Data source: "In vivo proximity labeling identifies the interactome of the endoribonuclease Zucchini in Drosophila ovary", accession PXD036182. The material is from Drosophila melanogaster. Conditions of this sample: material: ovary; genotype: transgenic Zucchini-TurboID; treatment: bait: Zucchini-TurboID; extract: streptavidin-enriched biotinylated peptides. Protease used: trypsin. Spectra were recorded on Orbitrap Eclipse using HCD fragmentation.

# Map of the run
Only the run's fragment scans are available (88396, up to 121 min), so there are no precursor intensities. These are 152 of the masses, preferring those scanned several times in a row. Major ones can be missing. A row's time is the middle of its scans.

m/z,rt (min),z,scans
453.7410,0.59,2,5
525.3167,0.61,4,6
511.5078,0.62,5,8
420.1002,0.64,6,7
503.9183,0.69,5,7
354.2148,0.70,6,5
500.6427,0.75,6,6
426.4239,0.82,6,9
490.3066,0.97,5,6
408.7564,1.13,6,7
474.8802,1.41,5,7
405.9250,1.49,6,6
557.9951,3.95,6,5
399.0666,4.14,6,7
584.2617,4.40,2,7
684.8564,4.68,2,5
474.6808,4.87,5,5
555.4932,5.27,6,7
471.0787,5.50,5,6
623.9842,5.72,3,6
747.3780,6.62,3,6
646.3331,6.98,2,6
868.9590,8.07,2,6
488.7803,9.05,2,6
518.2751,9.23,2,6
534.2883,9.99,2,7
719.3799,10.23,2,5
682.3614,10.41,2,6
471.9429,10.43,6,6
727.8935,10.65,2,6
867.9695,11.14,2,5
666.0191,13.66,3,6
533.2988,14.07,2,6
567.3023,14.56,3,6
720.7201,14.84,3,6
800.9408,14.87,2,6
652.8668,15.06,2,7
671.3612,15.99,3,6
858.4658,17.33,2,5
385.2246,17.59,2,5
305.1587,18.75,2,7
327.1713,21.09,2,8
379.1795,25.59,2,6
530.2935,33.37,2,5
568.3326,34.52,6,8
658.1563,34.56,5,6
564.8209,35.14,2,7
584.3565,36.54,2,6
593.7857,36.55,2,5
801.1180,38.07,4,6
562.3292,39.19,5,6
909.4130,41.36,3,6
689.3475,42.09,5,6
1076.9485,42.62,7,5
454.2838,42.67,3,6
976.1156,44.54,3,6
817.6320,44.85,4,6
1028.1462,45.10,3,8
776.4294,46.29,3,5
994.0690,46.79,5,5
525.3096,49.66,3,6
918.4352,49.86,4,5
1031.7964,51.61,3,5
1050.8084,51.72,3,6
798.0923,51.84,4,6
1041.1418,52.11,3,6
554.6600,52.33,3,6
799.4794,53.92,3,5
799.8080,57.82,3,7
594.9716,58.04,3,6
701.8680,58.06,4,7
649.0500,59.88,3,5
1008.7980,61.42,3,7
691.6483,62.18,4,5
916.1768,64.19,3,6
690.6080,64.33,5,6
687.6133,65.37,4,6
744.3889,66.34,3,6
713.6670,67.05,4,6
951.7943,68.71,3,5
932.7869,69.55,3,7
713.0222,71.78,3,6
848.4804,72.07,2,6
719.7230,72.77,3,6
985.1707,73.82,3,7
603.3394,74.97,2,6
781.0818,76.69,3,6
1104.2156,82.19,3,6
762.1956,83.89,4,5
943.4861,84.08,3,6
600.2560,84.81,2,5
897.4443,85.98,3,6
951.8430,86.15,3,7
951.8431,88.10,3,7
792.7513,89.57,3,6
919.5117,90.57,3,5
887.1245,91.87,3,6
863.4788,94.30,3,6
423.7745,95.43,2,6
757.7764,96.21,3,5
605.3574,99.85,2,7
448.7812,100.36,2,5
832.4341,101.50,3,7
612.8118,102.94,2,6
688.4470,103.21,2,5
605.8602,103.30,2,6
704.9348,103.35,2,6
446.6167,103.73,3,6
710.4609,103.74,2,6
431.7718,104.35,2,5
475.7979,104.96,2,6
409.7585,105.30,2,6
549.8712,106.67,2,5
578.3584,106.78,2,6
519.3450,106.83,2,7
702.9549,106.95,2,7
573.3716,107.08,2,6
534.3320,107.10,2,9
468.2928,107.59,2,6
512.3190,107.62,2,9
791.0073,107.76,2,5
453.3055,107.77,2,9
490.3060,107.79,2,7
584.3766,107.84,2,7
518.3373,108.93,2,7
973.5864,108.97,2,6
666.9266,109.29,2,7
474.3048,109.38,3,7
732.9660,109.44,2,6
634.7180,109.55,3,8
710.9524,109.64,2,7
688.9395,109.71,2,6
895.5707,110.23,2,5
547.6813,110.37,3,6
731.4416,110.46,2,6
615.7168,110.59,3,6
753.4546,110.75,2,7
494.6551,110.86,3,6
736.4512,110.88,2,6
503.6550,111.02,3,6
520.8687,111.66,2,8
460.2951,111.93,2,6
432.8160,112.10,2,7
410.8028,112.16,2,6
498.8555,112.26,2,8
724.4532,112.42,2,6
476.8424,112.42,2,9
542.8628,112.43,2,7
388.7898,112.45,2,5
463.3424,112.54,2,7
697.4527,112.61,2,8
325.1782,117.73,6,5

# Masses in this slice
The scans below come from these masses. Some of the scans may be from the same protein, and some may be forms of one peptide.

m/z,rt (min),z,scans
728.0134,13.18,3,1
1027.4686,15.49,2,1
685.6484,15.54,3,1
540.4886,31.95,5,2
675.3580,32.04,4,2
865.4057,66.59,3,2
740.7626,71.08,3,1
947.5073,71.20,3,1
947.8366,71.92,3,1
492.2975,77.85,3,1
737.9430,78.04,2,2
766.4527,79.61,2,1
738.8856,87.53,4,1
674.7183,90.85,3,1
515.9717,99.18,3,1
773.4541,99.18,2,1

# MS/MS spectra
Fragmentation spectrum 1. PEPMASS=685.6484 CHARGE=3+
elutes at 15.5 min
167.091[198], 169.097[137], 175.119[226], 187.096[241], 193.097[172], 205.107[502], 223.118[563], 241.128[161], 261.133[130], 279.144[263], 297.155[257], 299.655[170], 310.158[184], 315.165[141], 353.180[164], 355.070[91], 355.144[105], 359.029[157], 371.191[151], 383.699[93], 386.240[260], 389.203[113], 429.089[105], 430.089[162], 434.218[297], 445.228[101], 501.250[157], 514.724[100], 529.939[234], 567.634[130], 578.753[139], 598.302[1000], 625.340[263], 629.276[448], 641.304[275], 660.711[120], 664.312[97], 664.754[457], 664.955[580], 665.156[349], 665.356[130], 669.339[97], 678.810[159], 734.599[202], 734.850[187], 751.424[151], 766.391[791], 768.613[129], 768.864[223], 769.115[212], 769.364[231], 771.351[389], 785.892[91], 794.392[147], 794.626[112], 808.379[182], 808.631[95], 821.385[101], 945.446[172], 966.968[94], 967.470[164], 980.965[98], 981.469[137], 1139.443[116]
Rank 1: SAYGGSSGGYGGSSIPAPPC[+57.0215]PK at M+1
Chance of being right: 60%
Interpreted peaks: 501.250 -> y4; 598.302 -> y5 +P; 299.655 -> y5++; 669.339 -> y6 +A; 766.391 -> y7 +P; 383.699 -> y7++

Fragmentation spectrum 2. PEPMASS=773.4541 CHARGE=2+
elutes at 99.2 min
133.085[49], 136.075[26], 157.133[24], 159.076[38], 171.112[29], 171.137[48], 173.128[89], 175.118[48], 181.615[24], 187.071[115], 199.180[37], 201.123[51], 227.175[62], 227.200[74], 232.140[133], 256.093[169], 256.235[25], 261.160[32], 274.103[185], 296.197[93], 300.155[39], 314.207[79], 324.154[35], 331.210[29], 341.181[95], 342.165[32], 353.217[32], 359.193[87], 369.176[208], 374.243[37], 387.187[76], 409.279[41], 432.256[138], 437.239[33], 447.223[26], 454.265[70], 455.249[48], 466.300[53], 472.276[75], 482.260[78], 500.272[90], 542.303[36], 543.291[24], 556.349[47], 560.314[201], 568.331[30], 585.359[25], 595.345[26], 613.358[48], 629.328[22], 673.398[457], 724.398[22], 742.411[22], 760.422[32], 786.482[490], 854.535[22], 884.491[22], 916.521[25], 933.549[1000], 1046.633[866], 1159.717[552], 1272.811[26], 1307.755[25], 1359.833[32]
Rank 1: GESILLFLIQTVGR
Chance of being right: 99%
Interpreted peaks: 175.118 -> y1 +R; 232.140 -> y2 +G; 331.210 -> y3 +V; 432.256 -> y4 +T; 560.314 -> y5 +Q; 673.398 -> y6 +I; 786.482 -> y7 +L; 933.549 -> y8 +F; 1046.633 -> y9 +L; 1159.717 -> y10 +L; 1272.811 -> y11 +I; 1359.833 -> y12 +S; 187.071 -> b2 +GE; 274.103 -> b3 +S; 387.187 -> b4 +I; 500.272 -> b5 +L; 613.358 -> b6 +L; 760.422 -> b7 +F; 542.303 -> y5-H2O; 543.291 -> y5-NH3; 916.521 -> y8-NH3; 256.093 -> b3-H2O; 369.176 -> b4-H2O; 482.260 -> b5-H2O; 595.345 -> b6-H2O; 742.411 -> b7-H2O; 159.076 -> a2; 359.193 -> a4; 472.276 -> a5; 585.359 -> a6; 173.128 -> internal-SI-CO; 199.180 -> internal-IL-CO; 201.123 -> internal-SI; 227.175 -> internal-IL; 261.160 -> internal-LF; 296.197 -> internal-SIL-H2O; 314.207 -> internal-SIL; 374.243 -> internal-LLF

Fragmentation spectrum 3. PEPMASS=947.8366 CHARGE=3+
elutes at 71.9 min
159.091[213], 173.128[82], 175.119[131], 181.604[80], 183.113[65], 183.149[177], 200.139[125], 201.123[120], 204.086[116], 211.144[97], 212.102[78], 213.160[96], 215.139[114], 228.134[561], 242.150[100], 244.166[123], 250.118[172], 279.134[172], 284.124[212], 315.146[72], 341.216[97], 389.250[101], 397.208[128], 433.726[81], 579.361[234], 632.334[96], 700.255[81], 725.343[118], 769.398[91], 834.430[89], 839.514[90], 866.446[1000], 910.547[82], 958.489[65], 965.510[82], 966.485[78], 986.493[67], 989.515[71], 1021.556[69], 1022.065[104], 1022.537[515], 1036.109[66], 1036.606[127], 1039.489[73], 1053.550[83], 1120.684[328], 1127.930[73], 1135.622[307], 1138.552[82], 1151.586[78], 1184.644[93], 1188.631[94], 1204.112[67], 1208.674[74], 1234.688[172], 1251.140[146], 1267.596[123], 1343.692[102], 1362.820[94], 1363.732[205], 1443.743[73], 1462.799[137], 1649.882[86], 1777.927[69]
Rank 1: INLPGELGAAEGAWVEVIGVPHGADTLR
Chance of being right: 90%
Interpreted peaks: 175.119 -> y1 +R; 389.250 -> y3 +TL; 632.334 -> y6 +GAD; 769.398 -> y7 +H; 866.446 -> y8 +P; 433.726 -> y8++; 965.510 -> y9 +V; 1022.537 -> y10 +G; 1135.622 -> y11 +I; 1234.688 -> y12 +V; 1363.732 -> y13 +E; 1462.799 -> y14 +V; 1251.140 -> y25++; 834.430 -> y25+++; 228.134 -> b2 +IN; 341.216 -> b3 +L; 200.139 -> a2; 183.149 -> internal-LP-CO; 211.144 -> internal-LP; 213.160 -> internal-VI; 215.139 -> internal-TL; 242.150 -> internal-LGA; 284.124 -> internal-PGE; 315.146 -> internal-GAW; 397.208 -> internal-LPGE; 159.091 -> imm W

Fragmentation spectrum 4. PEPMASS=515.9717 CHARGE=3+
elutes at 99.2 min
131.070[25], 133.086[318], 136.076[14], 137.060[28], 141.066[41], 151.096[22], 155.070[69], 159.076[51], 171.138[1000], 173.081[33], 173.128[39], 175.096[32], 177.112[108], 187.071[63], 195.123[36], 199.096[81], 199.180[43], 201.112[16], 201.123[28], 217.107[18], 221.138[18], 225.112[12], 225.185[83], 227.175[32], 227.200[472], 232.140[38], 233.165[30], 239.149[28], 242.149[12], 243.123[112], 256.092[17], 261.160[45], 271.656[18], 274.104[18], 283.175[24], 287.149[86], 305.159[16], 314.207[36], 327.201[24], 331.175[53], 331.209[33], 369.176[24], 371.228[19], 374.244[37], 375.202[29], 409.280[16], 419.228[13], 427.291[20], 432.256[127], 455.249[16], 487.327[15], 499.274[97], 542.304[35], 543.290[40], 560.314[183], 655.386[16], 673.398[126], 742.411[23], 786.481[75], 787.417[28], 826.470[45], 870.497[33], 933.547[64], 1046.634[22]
Same neutral mass as scan 2, in a different charge state and at about the same time. Shared peaks include that scan's y2, y3, y4, y5, y6, y7, y8 and y9.
Rank 1: GESILLFLIQTVGR
Chance of being right: 99%
Interpreted peaks: 232.140 -> y2 +GR; 331.209 -> y3 +V; 432.256 -> y4 +T; 560.314 -> y5 +Q; 673.398 -> y6 +I; 786.481 -> y7 +L; 933.547 -> y8 +F; 1046.634 -> y9 +L; 187.071 -> b2 +GE; 274.104 -> b3 +S; 542.304 -> y5-H2O; 543.290 -> y5-NH3; 271.656 -> y5-H2O++; 655.386 -> y6-H2O; 256.092 -> b3-H2O; 369.176 -> b4-H2O; 742.411 -> b7-H2O; 159.076 -> a2; 314.207 -> internal-SIL; 374.244 -> internal-LLF; 427.291 -> internal-SILL; 487.327 -> internal-ILLF

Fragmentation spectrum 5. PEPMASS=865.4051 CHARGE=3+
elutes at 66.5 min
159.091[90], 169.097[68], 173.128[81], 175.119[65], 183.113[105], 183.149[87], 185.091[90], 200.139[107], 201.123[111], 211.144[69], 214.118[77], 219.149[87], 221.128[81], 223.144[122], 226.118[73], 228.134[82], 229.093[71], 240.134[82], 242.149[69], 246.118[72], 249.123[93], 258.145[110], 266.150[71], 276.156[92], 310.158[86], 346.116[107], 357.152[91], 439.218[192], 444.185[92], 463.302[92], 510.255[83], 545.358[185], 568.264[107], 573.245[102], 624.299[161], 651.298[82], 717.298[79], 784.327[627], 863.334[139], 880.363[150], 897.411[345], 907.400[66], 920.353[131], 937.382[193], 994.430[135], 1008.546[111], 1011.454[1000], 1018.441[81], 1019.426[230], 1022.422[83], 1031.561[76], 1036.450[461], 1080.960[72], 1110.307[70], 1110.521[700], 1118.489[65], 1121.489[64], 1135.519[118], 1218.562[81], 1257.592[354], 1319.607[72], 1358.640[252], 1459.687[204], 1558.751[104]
Rank 1: GGNQSC[+57.0215]LYGVVTTFVNLC[+57.0215]NAYEK
Chance of being right: 99%
Interpreted peaks: 276.156 -> y2 +EK; 439.218 -> y3 +Y; 510.255 -> y4 +A; 624.299 -> y5 +N; 784.327 -> y6 +C[+57.0215]; 897.411 -> y7 +L; 1011.454 -> y8 +N; 1110.521 -> y9 +V; 1257.592 -> y10 +F; 1358.640 -> y11 +T; 1459.687 -> y12 +T; 1558.751 -> y13 +V; 229.093 -> b3 +GGN; 357.152 -> b4 +Q; 444.185 -> b5 +S; 717.298 -> b7 +C[+57.0215]L; 880.363 -> b8 +Y; 937.382 -> b9 +G; 1036.450 -> b10 +V; 1135.519 -> b11 +V; 258.145 -> y2-H2O; 994.430 -> y8-NH3; 863.334 -> b8-NH3; 920.353 -> b9-NH3; 1018.441 -> b10-H2O; 1019.426 -> b10-NH3; 1118.489 -> b11-NH3; 1218.562 -> b12-H2O; 1319.607 -> b13-H2O; 173.128 -> internal-VT-CO; 183.113 -> internal-VT-H2O; 200.139 -> internal-NL-CO; 201.123 -> internal-VT; 214.118 -> internal-VN; 221.128 -> internal-TF-CO; 228.134 -> internal-NL; 249.123 -> internal-TF; 346.116 -> internal-C[+57.0215]NA

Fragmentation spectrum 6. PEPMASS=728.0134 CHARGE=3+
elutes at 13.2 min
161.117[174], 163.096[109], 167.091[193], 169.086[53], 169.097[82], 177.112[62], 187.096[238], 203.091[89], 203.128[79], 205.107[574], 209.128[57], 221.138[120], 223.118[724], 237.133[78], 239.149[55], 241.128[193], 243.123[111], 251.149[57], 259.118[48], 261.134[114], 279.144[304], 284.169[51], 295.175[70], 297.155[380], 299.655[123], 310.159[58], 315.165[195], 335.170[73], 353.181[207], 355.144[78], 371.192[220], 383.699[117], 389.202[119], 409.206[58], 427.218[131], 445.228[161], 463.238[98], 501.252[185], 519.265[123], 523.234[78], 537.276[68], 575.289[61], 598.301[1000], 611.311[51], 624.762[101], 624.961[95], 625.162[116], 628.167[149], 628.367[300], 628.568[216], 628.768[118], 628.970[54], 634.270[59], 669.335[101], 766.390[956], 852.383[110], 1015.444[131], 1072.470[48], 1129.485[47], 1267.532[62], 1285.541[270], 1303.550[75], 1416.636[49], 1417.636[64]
Rank 1: KSAYGGSSGGYGGSSIPAPPC[+57.0215]PK
Chance of being right: 90%
Interpreted peaks: 501.252 -> y4; 598.301 -> y5 +P; 299.655 -> y5++; 669.335 -> y6 +A; 335.170 -> y6++; 766.390 -> y7 +P; 383.699 -> y7++; 852.383 -> b10; 1015.444 -> b11 +Y; 1072.470 -> b12 +G; 1129.485 -> b13 +G; 1303.550 -> b15 +SS; 1416.636 -> b16 +I; 575.289 -> y12-H2O++; 1285.541 -> b15-H2O; 355.144 -> internal-PPC[+57.0215]; 523.234 -> internal-PAPPC[+57.0215]; 1417.636 -> b16 13C

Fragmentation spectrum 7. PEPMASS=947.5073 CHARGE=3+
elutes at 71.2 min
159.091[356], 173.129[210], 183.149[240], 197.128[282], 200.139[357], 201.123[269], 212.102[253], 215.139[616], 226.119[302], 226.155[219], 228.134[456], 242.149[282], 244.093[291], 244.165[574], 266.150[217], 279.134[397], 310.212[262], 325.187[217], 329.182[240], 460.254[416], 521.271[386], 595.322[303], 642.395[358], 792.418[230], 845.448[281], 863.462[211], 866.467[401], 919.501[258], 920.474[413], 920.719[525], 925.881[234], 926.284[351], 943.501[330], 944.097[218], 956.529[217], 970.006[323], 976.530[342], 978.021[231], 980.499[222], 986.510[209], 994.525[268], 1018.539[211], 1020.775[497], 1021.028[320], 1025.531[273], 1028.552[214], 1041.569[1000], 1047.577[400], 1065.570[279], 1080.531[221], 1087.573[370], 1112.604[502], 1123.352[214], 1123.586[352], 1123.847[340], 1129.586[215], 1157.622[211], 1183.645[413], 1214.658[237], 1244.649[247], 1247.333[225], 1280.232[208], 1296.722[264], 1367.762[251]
Rank 1: MIRNVVVGVSGGVDSAVSAHLLAEQGFK
Chance of being right: 25%
Runners-up: DRQLLAAFHFLLESAHVHLHRSSR (confidence 15%)
Interpreted peaks for the first candidate: 792.418 -> y7; 986.510 -> y20++; 201.123 -> b3++ +MIR; 1112.604 -> b11; 1025.531 -> y9-NH3

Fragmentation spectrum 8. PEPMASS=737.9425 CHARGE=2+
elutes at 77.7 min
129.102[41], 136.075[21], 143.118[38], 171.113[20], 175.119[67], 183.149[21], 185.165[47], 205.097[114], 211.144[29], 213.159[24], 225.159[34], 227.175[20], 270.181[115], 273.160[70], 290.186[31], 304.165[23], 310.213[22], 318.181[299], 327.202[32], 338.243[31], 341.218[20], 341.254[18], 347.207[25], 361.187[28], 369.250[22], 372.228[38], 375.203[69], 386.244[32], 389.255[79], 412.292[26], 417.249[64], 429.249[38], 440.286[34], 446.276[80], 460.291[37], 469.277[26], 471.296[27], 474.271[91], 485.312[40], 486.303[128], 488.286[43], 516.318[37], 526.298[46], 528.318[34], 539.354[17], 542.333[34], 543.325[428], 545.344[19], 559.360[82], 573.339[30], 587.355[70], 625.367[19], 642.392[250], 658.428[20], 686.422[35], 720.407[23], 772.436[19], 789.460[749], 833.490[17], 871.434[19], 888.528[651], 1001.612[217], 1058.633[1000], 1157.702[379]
Rank 1: FGIVGLVFVGPTLR
Chance of being right: 99%
Interpreted peaks: 175.119 -> y1 +R; 389.255 -> y3 +TL; 486.303 -> y4 +P; 543.325 -> y5 +G; 642.392 -> y6 +V; 789.460 -> y7 +F; 888.528 -> y8 +V; 1001.612 -> y9 +L; 1058.633 -> y10 +G; 1157.702 -> y11 +V; 205.097 -> b2 +FG; 318.181 -> b3 +I; 417.249 -> b4 +V; 474.271 -> b5 +G; 587.355 -> b6 +L; 686.422 -> b7 +V; 833.490 -> b8 +F; 372.228 -> y3-NH3; 469.277 -> y4-NH3; 526.298 -> y5-NH3; 625.367 -> y6-NH3; 772.436 -> y7-NH3; 290.186 -> a3; 446.276 -> a5; 559.360 -> a6; 658.428 -> a7; 143.118 -> internal-GI-CO; 171.113 -> internal-GI; 185.165 -> internal-IV-CO; 213.159 -> internal-IV; 270.181 -> internal-GIV; 304.165 -> internal-FVG; 327.202 -> internal-GIVG; 369.250 -> internal-VGLV

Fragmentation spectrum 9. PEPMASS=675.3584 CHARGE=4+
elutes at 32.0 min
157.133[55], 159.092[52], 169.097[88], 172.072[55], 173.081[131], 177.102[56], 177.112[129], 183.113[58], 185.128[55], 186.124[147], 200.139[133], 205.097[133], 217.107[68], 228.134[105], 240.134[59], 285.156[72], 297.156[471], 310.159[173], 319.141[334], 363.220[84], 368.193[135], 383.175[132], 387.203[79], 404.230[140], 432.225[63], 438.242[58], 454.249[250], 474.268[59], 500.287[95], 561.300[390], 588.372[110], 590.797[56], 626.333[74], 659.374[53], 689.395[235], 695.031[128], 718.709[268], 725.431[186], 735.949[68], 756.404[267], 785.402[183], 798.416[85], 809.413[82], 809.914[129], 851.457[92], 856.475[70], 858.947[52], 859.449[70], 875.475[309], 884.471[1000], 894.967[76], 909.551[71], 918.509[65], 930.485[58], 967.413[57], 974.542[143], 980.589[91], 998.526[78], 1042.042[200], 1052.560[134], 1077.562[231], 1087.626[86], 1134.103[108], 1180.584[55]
Rank 1: FGNILASC[+57.0215]SYDRKVIVWKSTTPR
Chance of being right: 99%
Interpreted peaks: 474.268 -> y4; 561.300 -> y5 +S; 689.395 -> y6 +K; 875.475 -> y7 +W; 438.242 -> y7++; 974.542 -> y8 +V; 1087.626 -> y9 +I; 735.949 -> y12++ +RKV; 918.509 -> y15++ +SYD; 998.526 -> y16++ +C[+57.0215]; 1042.042 -> y17++ +S; 695.031 -> y17+++; 1077.562 -> y18++ +A; 718.709 -> y18+++; 1134.103 -> y19++ +L; 756.404 -> y19+++; 205.097 -> b2 +FG; 319.141 -> b3 +N; 432.225 -> b4 +I; 177.102 -> a2; 404.230 -> a4; 285.156 -> internal-GNI; 159.092 -> imm W

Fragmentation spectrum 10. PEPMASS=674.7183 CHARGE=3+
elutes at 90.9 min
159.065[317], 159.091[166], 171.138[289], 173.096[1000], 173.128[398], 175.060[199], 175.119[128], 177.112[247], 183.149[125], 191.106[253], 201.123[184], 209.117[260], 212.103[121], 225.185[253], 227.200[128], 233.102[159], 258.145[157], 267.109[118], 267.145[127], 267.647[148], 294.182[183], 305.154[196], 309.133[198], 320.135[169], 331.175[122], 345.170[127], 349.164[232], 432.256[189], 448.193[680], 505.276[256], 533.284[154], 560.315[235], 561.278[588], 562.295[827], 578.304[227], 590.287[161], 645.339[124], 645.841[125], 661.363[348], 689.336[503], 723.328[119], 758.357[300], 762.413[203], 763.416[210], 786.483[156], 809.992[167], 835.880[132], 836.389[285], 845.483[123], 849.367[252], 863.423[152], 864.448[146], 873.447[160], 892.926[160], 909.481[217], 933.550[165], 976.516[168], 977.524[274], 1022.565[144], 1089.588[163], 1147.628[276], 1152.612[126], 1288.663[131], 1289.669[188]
Compared with scan 2, this peptide measures about 476.24 Da heavier. The peaks in common include scan 2's y1, y4, y5, y7 and y8. Moved by the same mass: scan 2's b4 to 863.423 (b8 here), b5 to 976.516 (b9 here), b6 to 1089.588 (b10 here).
Rank 1: FNSKGESILLFLIQTVGR
Chance of being right: 90%
Interpreted peaks: 175.119 -> y1 +R; 432.256 -> y4 +TVG; 560.315 -> y5 +Q; 786.483 -> y7 +LI; 933.550 -> y8 +F; 863.423 -> b8; 976.516 -> b9 +L; 1089.588 -> b10 +L

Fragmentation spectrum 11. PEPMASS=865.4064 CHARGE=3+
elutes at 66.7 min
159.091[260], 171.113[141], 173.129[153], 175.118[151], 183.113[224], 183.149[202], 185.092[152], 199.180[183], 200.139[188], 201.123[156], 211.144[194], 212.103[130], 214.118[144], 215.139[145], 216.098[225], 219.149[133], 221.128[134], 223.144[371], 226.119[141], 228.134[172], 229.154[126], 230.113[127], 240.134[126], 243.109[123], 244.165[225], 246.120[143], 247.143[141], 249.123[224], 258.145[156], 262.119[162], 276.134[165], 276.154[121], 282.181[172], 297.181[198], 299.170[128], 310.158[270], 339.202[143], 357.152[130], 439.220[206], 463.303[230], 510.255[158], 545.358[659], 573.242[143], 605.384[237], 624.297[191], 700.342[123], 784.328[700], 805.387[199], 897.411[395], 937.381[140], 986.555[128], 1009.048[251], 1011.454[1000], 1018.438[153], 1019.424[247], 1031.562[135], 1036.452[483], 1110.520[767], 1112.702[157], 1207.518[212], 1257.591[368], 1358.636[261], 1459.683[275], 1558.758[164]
The same precursor as scan 5 and at about the same time. Shared peaks include that scan's y6, y7, y8, y9, y10, y11, y12 and y13.
Rank 1: GGNQSC[+57.0215]LYGVVTTFVNLC[+57.0215]NAYEK
Chance of being right: 99%
Interpreted peaks: 276.154 -> y2 +EK; 439.220 -> y3 +Y; 510.255 -> y4 +A; 624.297 -> y5 +N; 784.328 -> y6 +C[+57.0215]; 897.411 -> y7 +L; 1011.454 -> y8 +N; 1110.520 -> y9 +V; 1257.591 -> y10 +F; 1358.636 -> y11 +T; 1459.683 -> y12 +T; 1558.758 -> y13 +V; 357.152 -> b4; 937.381 -> b9; 1036.452 -> b10 +V; 258.145 -> y2-H2O; 1018.438 -> b10-H2O; 1019.424 -> b10-NH3; 173.129 -> internal-VT-CO; 183.113 -> internal-VT-H2O; 200.139 -> internal-NL-CO; 201.123 -> internal-VT; 214.118 -> internal-VN; 216.098 -> internal-QS; 219.149 -> internal-FV-CO; 221.128 -> internal-TF-CO; 228.134 -> internal-NL; 243.109 -> internal-NQ; 247.143 -> internal-FV; 249.123 -> internal-TF

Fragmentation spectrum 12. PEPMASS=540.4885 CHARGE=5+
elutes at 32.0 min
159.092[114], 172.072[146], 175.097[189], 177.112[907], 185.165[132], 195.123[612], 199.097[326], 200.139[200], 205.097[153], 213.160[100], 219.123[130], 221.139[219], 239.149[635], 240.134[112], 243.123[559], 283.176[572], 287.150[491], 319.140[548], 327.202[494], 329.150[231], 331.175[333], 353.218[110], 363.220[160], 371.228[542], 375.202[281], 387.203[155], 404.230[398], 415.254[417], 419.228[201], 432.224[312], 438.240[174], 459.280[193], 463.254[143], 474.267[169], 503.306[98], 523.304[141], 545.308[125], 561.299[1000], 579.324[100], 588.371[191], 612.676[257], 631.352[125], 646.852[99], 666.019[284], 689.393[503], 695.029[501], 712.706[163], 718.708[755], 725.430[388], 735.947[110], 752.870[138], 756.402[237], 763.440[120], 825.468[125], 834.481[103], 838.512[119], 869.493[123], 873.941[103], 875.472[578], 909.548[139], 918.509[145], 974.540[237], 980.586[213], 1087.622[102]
The same neutral mass as scan 9, at another charge and at about the same time. The peaks in common include that scan's y7++, y8, y9, y12++, y15++, y17+++, y18+++ and y19+++.
Rank 1: FGNILASC[+57.0215]SYDRKVIVWKSTTPR
Chance of being right: 99%
Interpreted peaks: 474.267 -> y4; 561.299 -> y5 +S; 689.393 -> y6 +K; 875.472 -> y7 +W; 438.240 -> y7++; 974.540 -> y8 +V; 1087.622 -> y9 +I; 735.947 -> y12++ +RKV; 918.509 -> y15++ +SYD; 612.676 -> y15+++; 666.019 -> y16+++ +C[+57.0215]; 695.029 -> y17+++ +S; 718.708 -> y18+++ +A; 756.402 -> y19+++ +L; 205.097 -> b2 +FG; 319.140 -> b3 +N; 432.224 -> b4 +I; 545.308 -> b5 +L; 404.230 -> a4; 159.092 -> imm W

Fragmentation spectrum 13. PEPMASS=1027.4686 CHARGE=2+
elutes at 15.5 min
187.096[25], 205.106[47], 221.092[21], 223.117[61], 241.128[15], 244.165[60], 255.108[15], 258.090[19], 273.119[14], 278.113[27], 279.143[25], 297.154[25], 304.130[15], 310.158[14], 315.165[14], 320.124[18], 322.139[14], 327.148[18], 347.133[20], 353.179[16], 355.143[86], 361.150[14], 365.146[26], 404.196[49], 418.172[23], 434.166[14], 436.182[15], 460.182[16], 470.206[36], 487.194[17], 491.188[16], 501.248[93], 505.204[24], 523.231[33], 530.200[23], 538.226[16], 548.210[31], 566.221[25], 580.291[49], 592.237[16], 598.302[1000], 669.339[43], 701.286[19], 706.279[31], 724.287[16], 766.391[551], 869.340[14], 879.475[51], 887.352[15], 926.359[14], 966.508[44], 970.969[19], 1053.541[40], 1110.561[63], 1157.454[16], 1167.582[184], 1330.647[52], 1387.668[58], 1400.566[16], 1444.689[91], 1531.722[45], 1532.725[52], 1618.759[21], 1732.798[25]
Against scan 6, this peptide measures about 128.10 Da lighter. The peaks in common include scan 6's y4, y5, y6 and y7. Shifted by that mass: that scan's b10 to 724.287 (b9 here), b11 to 887.352 (b10 here).
Rank 1: SAYGGSSGGYGGSSIPAPPC[+57.0215]PK
Chance of being right: 99%
Interpreted peaks: 244.165 -> y2 +PK; 404.196 -> y3 +C[+57.0215]; 501.248 -> y4 +P; 598.302 -> y5 +P; 669.339 -> y6 +A; 766.391 -> y7 +P; 879.475 -> y8 +I; 966.508 -> y9 +S; 1053.541 -> y10 +S; 1110.561 -> y11 +G; 1167.582 -> y12 +G; 1330.647 -> y13 +Y; 1387.668 -> y14 +G; 1444.689 -> y15 +G; 1531.722 -> y16 +S; 1618.759 -> y17 +S; 1732.798 -> y19 +GG; 322.139 -> b3 +SAY; 436.182 -> b5 +GG; 724.287 -> b9; 887.352 -> b10 +Y; 304.130 -> b3-H2O; 361.150 -> b4-H2O; 418.172 -> b5-H2O; 505.204 -> b6-H2O; 592.237 -> b7-H2O; 706.279 -> b9-H2O; 869.340 -> b10-H2O; 926.359 -> b11-H2O; 1157.454 -> b14-H2O; 221.092 -> internal-YG; 258.090 -> internal-PC[+57.0215]; 278.113 -> internal-YGG; 355.143 -> internal-PPC[+57.0215]; 365.146 -> internal-YGGS; 523.231 -> internal-PAPPC[+57.0215]; 1532.725 -> y16 13C

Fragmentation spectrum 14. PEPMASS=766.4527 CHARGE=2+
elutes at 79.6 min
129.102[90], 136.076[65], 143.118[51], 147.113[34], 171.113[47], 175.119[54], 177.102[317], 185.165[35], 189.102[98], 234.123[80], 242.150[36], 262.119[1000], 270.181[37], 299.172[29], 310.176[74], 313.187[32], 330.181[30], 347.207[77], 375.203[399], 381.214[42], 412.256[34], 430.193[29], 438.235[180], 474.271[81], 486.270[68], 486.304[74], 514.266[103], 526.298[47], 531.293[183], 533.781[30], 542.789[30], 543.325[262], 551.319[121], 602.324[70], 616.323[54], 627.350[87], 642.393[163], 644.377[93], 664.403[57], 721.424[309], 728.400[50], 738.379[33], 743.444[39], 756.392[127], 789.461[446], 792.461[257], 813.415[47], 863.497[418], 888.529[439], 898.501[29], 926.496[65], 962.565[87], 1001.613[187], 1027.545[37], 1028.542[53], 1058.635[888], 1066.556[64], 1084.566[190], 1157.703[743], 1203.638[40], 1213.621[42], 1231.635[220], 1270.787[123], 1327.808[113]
Compared with scan 8, the neutral mass is about 57.02 Da heavier. The peaks in common include that scan's y4, y5, y6, y7, y8, y9, y10 and y11. Shifted by that mass: that scan's b2 to 262.119, b3 to 375.203, b4 to 474.271, b5 to 531.293, b6 to 644.377.
Rank 1: [+57.0215]-FGIVGLVFVGPTLR
Chance of being right: 80%
Interpreted peaks: 175.119 -> y1 +R; 486.304 -> y4 +PTL; 543.325 -> y5 +G; 642.393 -> y6 +V; 789.461 -> y7 +F; 888.529 -> y8 +V; 1001.613 -> y9 +L; 1058.635 -> y10 +G; 1157.703 -> y11 +V; 1270.787 -> y12 +I; 1327.808 -> y13 +G; 664.403 -> y13++; 262.119 -> b2 +[+57.0215]-FG; 375.203 -> b3 +I; 474.271 -> b4 +V; 531.293 -> b5 +G; 644.377 -> b6 +L; 743.444 -> b7 +V; 526.298 -> y5-NH3; 177.102 -> a1; 234.123 -> a2; 347.207 -> a3; 143.118 -> internal-GI-CO; 171.113 -> internal-GI; 270.181 -> internal-GIV

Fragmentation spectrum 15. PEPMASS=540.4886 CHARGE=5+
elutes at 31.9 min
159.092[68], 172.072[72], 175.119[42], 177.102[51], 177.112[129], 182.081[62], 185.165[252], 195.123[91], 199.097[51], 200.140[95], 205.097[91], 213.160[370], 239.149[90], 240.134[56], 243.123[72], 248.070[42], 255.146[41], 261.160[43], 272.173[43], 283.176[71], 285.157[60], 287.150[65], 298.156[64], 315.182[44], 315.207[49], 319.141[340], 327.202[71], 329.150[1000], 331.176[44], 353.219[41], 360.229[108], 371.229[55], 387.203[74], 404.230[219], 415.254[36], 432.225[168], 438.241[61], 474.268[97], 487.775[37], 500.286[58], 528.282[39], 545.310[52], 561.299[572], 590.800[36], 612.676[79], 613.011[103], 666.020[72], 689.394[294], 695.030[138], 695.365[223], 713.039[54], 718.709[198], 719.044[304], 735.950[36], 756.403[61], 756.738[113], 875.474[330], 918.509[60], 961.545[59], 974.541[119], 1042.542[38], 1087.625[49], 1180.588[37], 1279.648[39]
The same precursor as scan 12 and at about the same time. Recurring here: that scan's y9, y12++, y15++, y15+++, y16+++, y17+++, y18+++ and y19+++.
Rank 1: FGNILASC[+57.0215]SYDRKVIVWKSTTPR
Chance of being right: 99%
Interpreted peaks: 175.119 -> y1 +R; 272.173 -> y2 +P; 474.268 -> y4 +TT; 561.299 -> y5 +S; 689.394 -> y6 +K; 875.474 -> y7 +W; 438.241 -> y7++; 974.541 -> y8 +V; 487.775 -> y8++; 1087.625 -> y9 +I; 735.950 -> y12++ +RKV; 918.509 -> y15++ +SYD; 612.676 -> y15+++; 666.020 -> y16+++ +C[+57.0215]; 695.030 -> y17+++ +S; 718.709 -> y18+++ +A; 756.403 -> y19+++ +L; 205.097 -> b2 +FG; 319.141 -> b3 +N; 432.225 -> b4 +I; 545.310 -> b5 +L; 255.146 -> y2-NH3; 528.282 -> b5-NH3; 177.102 -> a2; 404.230 -> a4; 172.072 -> internal-GN; 185.165 -> internal-VI-CO; 213.160 -> internal-VI; 248.070 -> internal-SC[+57.0215]; 285.157 -> internal-GNI; 315.182 -> internal-WK; 159.092 -> imm W; 613.011 -> y15+++ 13C; 695.365 -> y17+++ 13C; 719.044 -> y18+++ 13C; 756.738 -> y19+++ 13C

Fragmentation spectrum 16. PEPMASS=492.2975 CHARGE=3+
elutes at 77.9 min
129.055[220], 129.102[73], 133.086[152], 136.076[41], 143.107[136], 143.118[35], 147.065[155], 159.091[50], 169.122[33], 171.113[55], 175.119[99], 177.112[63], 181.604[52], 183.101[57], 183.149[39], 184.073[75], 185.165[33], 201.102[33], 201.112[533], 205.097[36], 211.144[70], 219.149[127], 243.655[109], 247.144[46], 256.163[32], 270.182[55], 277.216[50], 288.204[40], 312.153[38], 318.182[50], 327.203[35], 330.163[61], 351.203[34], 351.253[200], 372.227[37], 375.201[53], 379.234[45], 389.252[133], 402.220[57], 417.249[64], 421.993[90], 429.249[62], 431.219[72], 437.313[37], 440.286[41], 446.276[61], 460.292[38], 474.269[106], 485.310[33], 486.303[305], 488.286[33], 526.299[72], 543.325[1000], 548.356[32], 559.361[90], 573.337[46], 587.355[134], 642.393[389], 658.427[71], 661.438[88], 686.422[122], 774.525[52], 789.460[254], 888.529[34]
Same neutral mass as scan 8, at another charge and at about the same time. Recurring here: that scan's b7, y1, y3, y4, y5, y6, y7 and y8.
Rank 1: FGIVGLVFVGPTLR
Chance of being right: 99%
Interpreted peaks: 175.119 -> y1 +R; 288.204 -> y2 +L; 389.252 -> y3 +T; 486.303 -> y4 +P; 243.655 -> y4++; 543.325 -> y5 +G; 642.393 -> y6 +V; 789.460 -> y7 +F; 888.529 -> y8 +V; 205.097 -> b2 +FG; 318.182 -> b3 +I; 417.249 -> b4 +V; 474.269 -> b5 +G; 587.355 -> b6 +L; 686.422 -> b7 +V; 372.227 -> y3-NH3; 526.299 -> y5-NH3; 446.276 -> a5; 559.361 -> a6; 658.427 -> a7; 143.118 -> internal-GI-CO; 171.113 -> internal-GI; 219.149 -> internal-VF-CO; 247.144 -> internal-VF; 270.182 -> internal-GIV; 327.203 -> internal-GIVG

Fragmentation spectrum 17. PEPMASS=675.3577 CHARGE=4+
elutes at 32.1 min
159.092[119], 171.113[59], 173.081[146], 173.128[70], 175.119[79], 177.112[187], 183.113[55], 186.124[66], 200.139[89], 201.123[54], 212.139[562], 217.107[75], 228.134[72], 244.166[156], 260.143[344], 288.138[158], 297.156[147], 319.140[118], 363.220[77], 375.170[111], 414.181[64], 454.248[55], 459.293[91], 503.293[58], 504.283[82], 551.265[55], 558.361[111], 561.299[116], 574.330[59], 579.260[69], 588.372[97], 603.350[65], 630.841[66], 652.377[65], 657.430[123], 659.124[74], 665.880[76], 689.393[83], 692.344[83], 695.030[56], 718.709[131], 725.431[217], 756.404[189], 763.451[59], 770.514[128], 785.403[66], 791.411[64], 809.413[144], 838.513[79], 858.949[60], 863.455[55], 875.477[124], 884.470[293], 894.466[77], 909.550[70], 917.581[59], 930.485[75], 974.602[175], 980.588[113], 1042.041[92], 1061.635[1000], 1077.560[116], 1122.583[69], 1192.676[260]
The same precursor as scan 9 and at about the same time. Recurring here: scan 9's y5, y6, y7, y17++, y17+++, y18++, y18+++ and y19+++.
Rank 1: FGNILASC[+57.0215]SYDRKVIVWKSTTPR
Chance of being right: 90%
Interpreted peaks: 175.119 -> y1 +R; 561.299 -> y5; 689.393 -> y6 +K; 875.477 -> y7 +W; 1042.041 -> y17++; 695.030 -> y17+++; 1077.560 -> y18++ +A; 718.709 -> y18+++; 756.404 -> y19+++ +L; 319.140 -> b3 +FGN; 159.092 -> imm W

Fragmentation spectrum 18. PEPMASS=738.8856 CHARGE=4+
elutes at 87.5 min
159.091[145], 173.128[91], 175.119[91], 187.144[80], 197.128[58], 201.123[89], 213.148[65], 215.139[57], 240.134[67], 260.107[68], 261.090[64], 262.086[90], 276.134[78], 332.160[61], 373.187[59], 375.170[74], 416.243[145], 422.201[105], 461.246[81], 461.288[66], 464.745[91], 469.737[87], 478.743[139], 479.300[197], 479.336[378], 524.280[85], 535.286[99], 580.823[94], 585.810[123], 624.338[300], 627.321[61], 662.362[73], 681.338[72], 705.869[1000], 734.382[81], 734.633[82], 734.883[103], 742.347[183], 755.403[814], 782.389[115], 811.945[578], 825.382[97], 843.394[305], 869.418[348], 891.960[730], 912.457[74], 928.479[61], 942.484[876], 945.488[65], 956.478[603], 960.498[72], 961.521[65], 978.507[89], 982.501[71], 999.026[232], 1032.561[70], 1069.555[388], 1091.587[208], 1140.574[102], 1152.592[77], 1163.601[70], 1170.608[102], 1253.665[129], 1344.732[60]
Rank 1: NNREIDTLLTC[+57.0215]LVYSITDRTISGAAR
Chance of being right: 99%
Interpreted peaks: 175.119 -> y1 +R; 461.246 -> y5; 416.243 -> y8++ +RTI; 524.280 -> y10++ +TD; 580.823 -> y11++ +I; 624.338 -> y12++ +S; 705.869 -> y13++ +Y; 755.403 -> y14++ +V; 811.945 -> y15++ +L; 891.960 -> y16++ +C[+57.0215]; 942.484 -> y17++ +T; 999.026 -> y18++ +L; 1163.601 -> y21++ +DTL; 627.321 -> b5; 742.347 -> b6 +D; 843.394 -> b7 +T; 422.201 -> b7++; 956.478 -> b8 +L; 478.743 -> b8++; 1069.555 -> b9 +L; 535.286 -> b9++; 1170.608 -> b10 +T; 585.810 -> b10++; 825.382 -> b7-H2O; 469.737 -> b8-H2O++; 1152.592 -> b10-H2O; 928.479 -> a8; 734.382 -> parent-H2O++++; 734.633 -> parent-NH3++++; 173.128 -> internal-SI-CO; 187.144 -> internal-TL-CO; 197.128 -> internal-TL-H2O; 201.123 -> internal-SI; 215.139 -> internal-TL; 262.086 -> internal-TC[+57.0215]; 373.187 -> internal-C[+57.0215]LV; 375.170 -> internal-LTC[+57.0215]; 734.883 -> parent-NH3++++ 13C

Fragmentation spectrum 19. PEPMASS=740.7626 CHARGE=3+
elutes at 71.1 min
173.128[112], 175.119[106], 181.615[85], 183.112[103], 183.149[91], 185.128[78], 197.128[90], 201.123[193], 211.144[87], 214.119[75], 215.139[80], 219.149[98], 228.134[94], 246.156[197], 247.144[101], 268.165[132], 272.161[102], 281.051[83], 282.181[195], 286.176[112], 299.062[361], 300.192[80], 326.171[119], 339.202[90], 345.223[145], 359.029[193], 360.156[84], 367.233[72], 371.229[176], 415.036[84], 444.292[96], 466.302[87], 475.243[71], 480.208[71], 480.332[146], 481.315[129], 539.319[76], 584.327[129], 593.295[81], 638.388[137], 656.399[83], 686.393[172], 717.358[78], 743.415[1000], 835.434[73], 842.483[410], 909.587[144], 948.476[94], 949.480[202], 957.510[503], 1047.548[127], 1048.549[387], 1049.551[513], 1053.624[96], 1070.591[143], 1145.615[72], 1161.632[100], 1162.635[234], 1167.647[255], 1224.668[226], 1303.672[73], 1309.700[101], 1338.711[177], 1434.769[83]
Rank 1: VTVAITALLNGPLDVGNQVVAR
Chance of being right: 99%
Interpreted peaks: 175.119 -> y1 +R; 246.156 -> y2 +A; 345.223 -> y3 +V; 444.292 -> y4 +V; 686.393 -> y6 +NQ; 743.415 -> y7 +G; 842.483 -> y8 +V; 957.510 -> y9 +D; 1070.591 -> y10 +L; 1167.647 -> y11 +P; 584.327 -> y11++; 1224.668 -> y12 +G; 1338.711 -> y13 +N; 201.123 -> b2 +VT; 300.192 -> b3 +V; 371.229 -> b4 +A; 656.399 -> b7 +ITA; 1053.624 -> b11; 1434.769 -> y14-NH3; 183.112 -> b2-H2O; 282.181 -> b3-H2O; 466.302 -> b5-H2O; 638.388 -> b7-H2O; 173.128 -> a2; 183.149 -> internal-PL-CO; 185.128 -> internal-AI; 197.128 -> internal-IT-H2O; 211.144 -> internal-PL; 215.139 -> internal-IT; 228.134 -> internal-LN; 268.165 -> internal-GPL; 272.161 -> internal-TVA; 286.176 -> internal-AIT; 326.171 -> internal-PLD

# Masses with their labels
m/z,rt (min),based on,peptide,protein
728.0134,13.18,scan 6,KSAYGGSSGGYGGSSIPAPPC[+57.0215]PK,Vm26Aa
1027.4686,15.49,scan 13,SAYGGSSGGYGGSSIPAPPC[+57.0215]PK,Vm26Aa
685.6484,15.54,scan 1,SAYGGSSGGYGGSSIPAPPC[+57.0215]PK at M+1 (uncertain),"Vm26Aa, if the peptide is right"
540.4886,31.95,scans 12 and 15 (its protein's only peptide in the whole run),FGNILASC[+57.0215]SYDRKVIVWKSTTPR,Sec13 (rests on one peptide)
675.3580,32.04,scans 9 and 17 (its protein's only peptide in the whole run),FGNILASC[+57.0215]SYDRKVIVWKSTTPR,Sec13 (rests on one peptide)
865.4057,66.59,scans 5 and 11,GGNQSC[+57.0215]LYGVVTTFVNLC[+57.0215]NAYEK,unc-45
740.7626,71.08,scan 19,VTVAITALLNGPLDVGNQVVAR,unc-45
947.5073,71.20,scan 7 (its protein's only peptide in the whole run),MIRNVVVGVSGGVDSAVSAHLLAEQGFK (only a guess),"CG3021, if the peptide is right (rests on one peptide)"
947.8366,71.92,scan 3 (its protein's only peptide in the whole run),INLPGELGAAEGAWVEVIGVPHGADTLR,RPA3 (rests on one peptide)
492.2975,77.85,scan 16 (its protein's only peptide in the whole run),FGIVGLVFVGPTLR,Mpv17 (rests on one peptide)
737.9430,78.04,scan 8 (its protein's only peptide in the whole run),FGIVGLVFVGPTLR,Mpv17 (rests on one peptide)
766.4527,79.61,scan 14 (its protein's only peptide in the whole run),[+57.0215]-FGIVGLVFVGPTLR (uncertain),"Mpv17, if the peptide is right (rests on one peptide)"
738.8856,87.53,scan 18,NNREIDTLLTC[+57.0215]LVYSITDRTISGAAR,unc-45
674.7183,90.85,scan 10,FNSKGESILLFLIQTVGR,hyd
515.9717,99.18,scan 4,GESILLFLIQTVGR,hyd
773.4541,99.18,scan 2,GESILLFLIQTVGR,hyd

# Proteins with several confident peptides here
- Scans 2, 4 and 10: 2 peptides of E3 ubiquitin-protein ligase hyd (hyd, P51592). These scans cover residues 1308-1325 of its 2885 residues.
- Scans 5, 11, 18 and 19: 3 peptides of SD10334p (unc-45, Q960B1). These scans cover residues 279-304, 404-425 and 569-591 of its 947 residues.
- Scans 6 and 13: 2 peptides of Vitelline membrane protein Vm26Aa (Vm26Aa, P11449). These scans cover residues 57-79 of its 141 residues. Scan 1 may belong here too.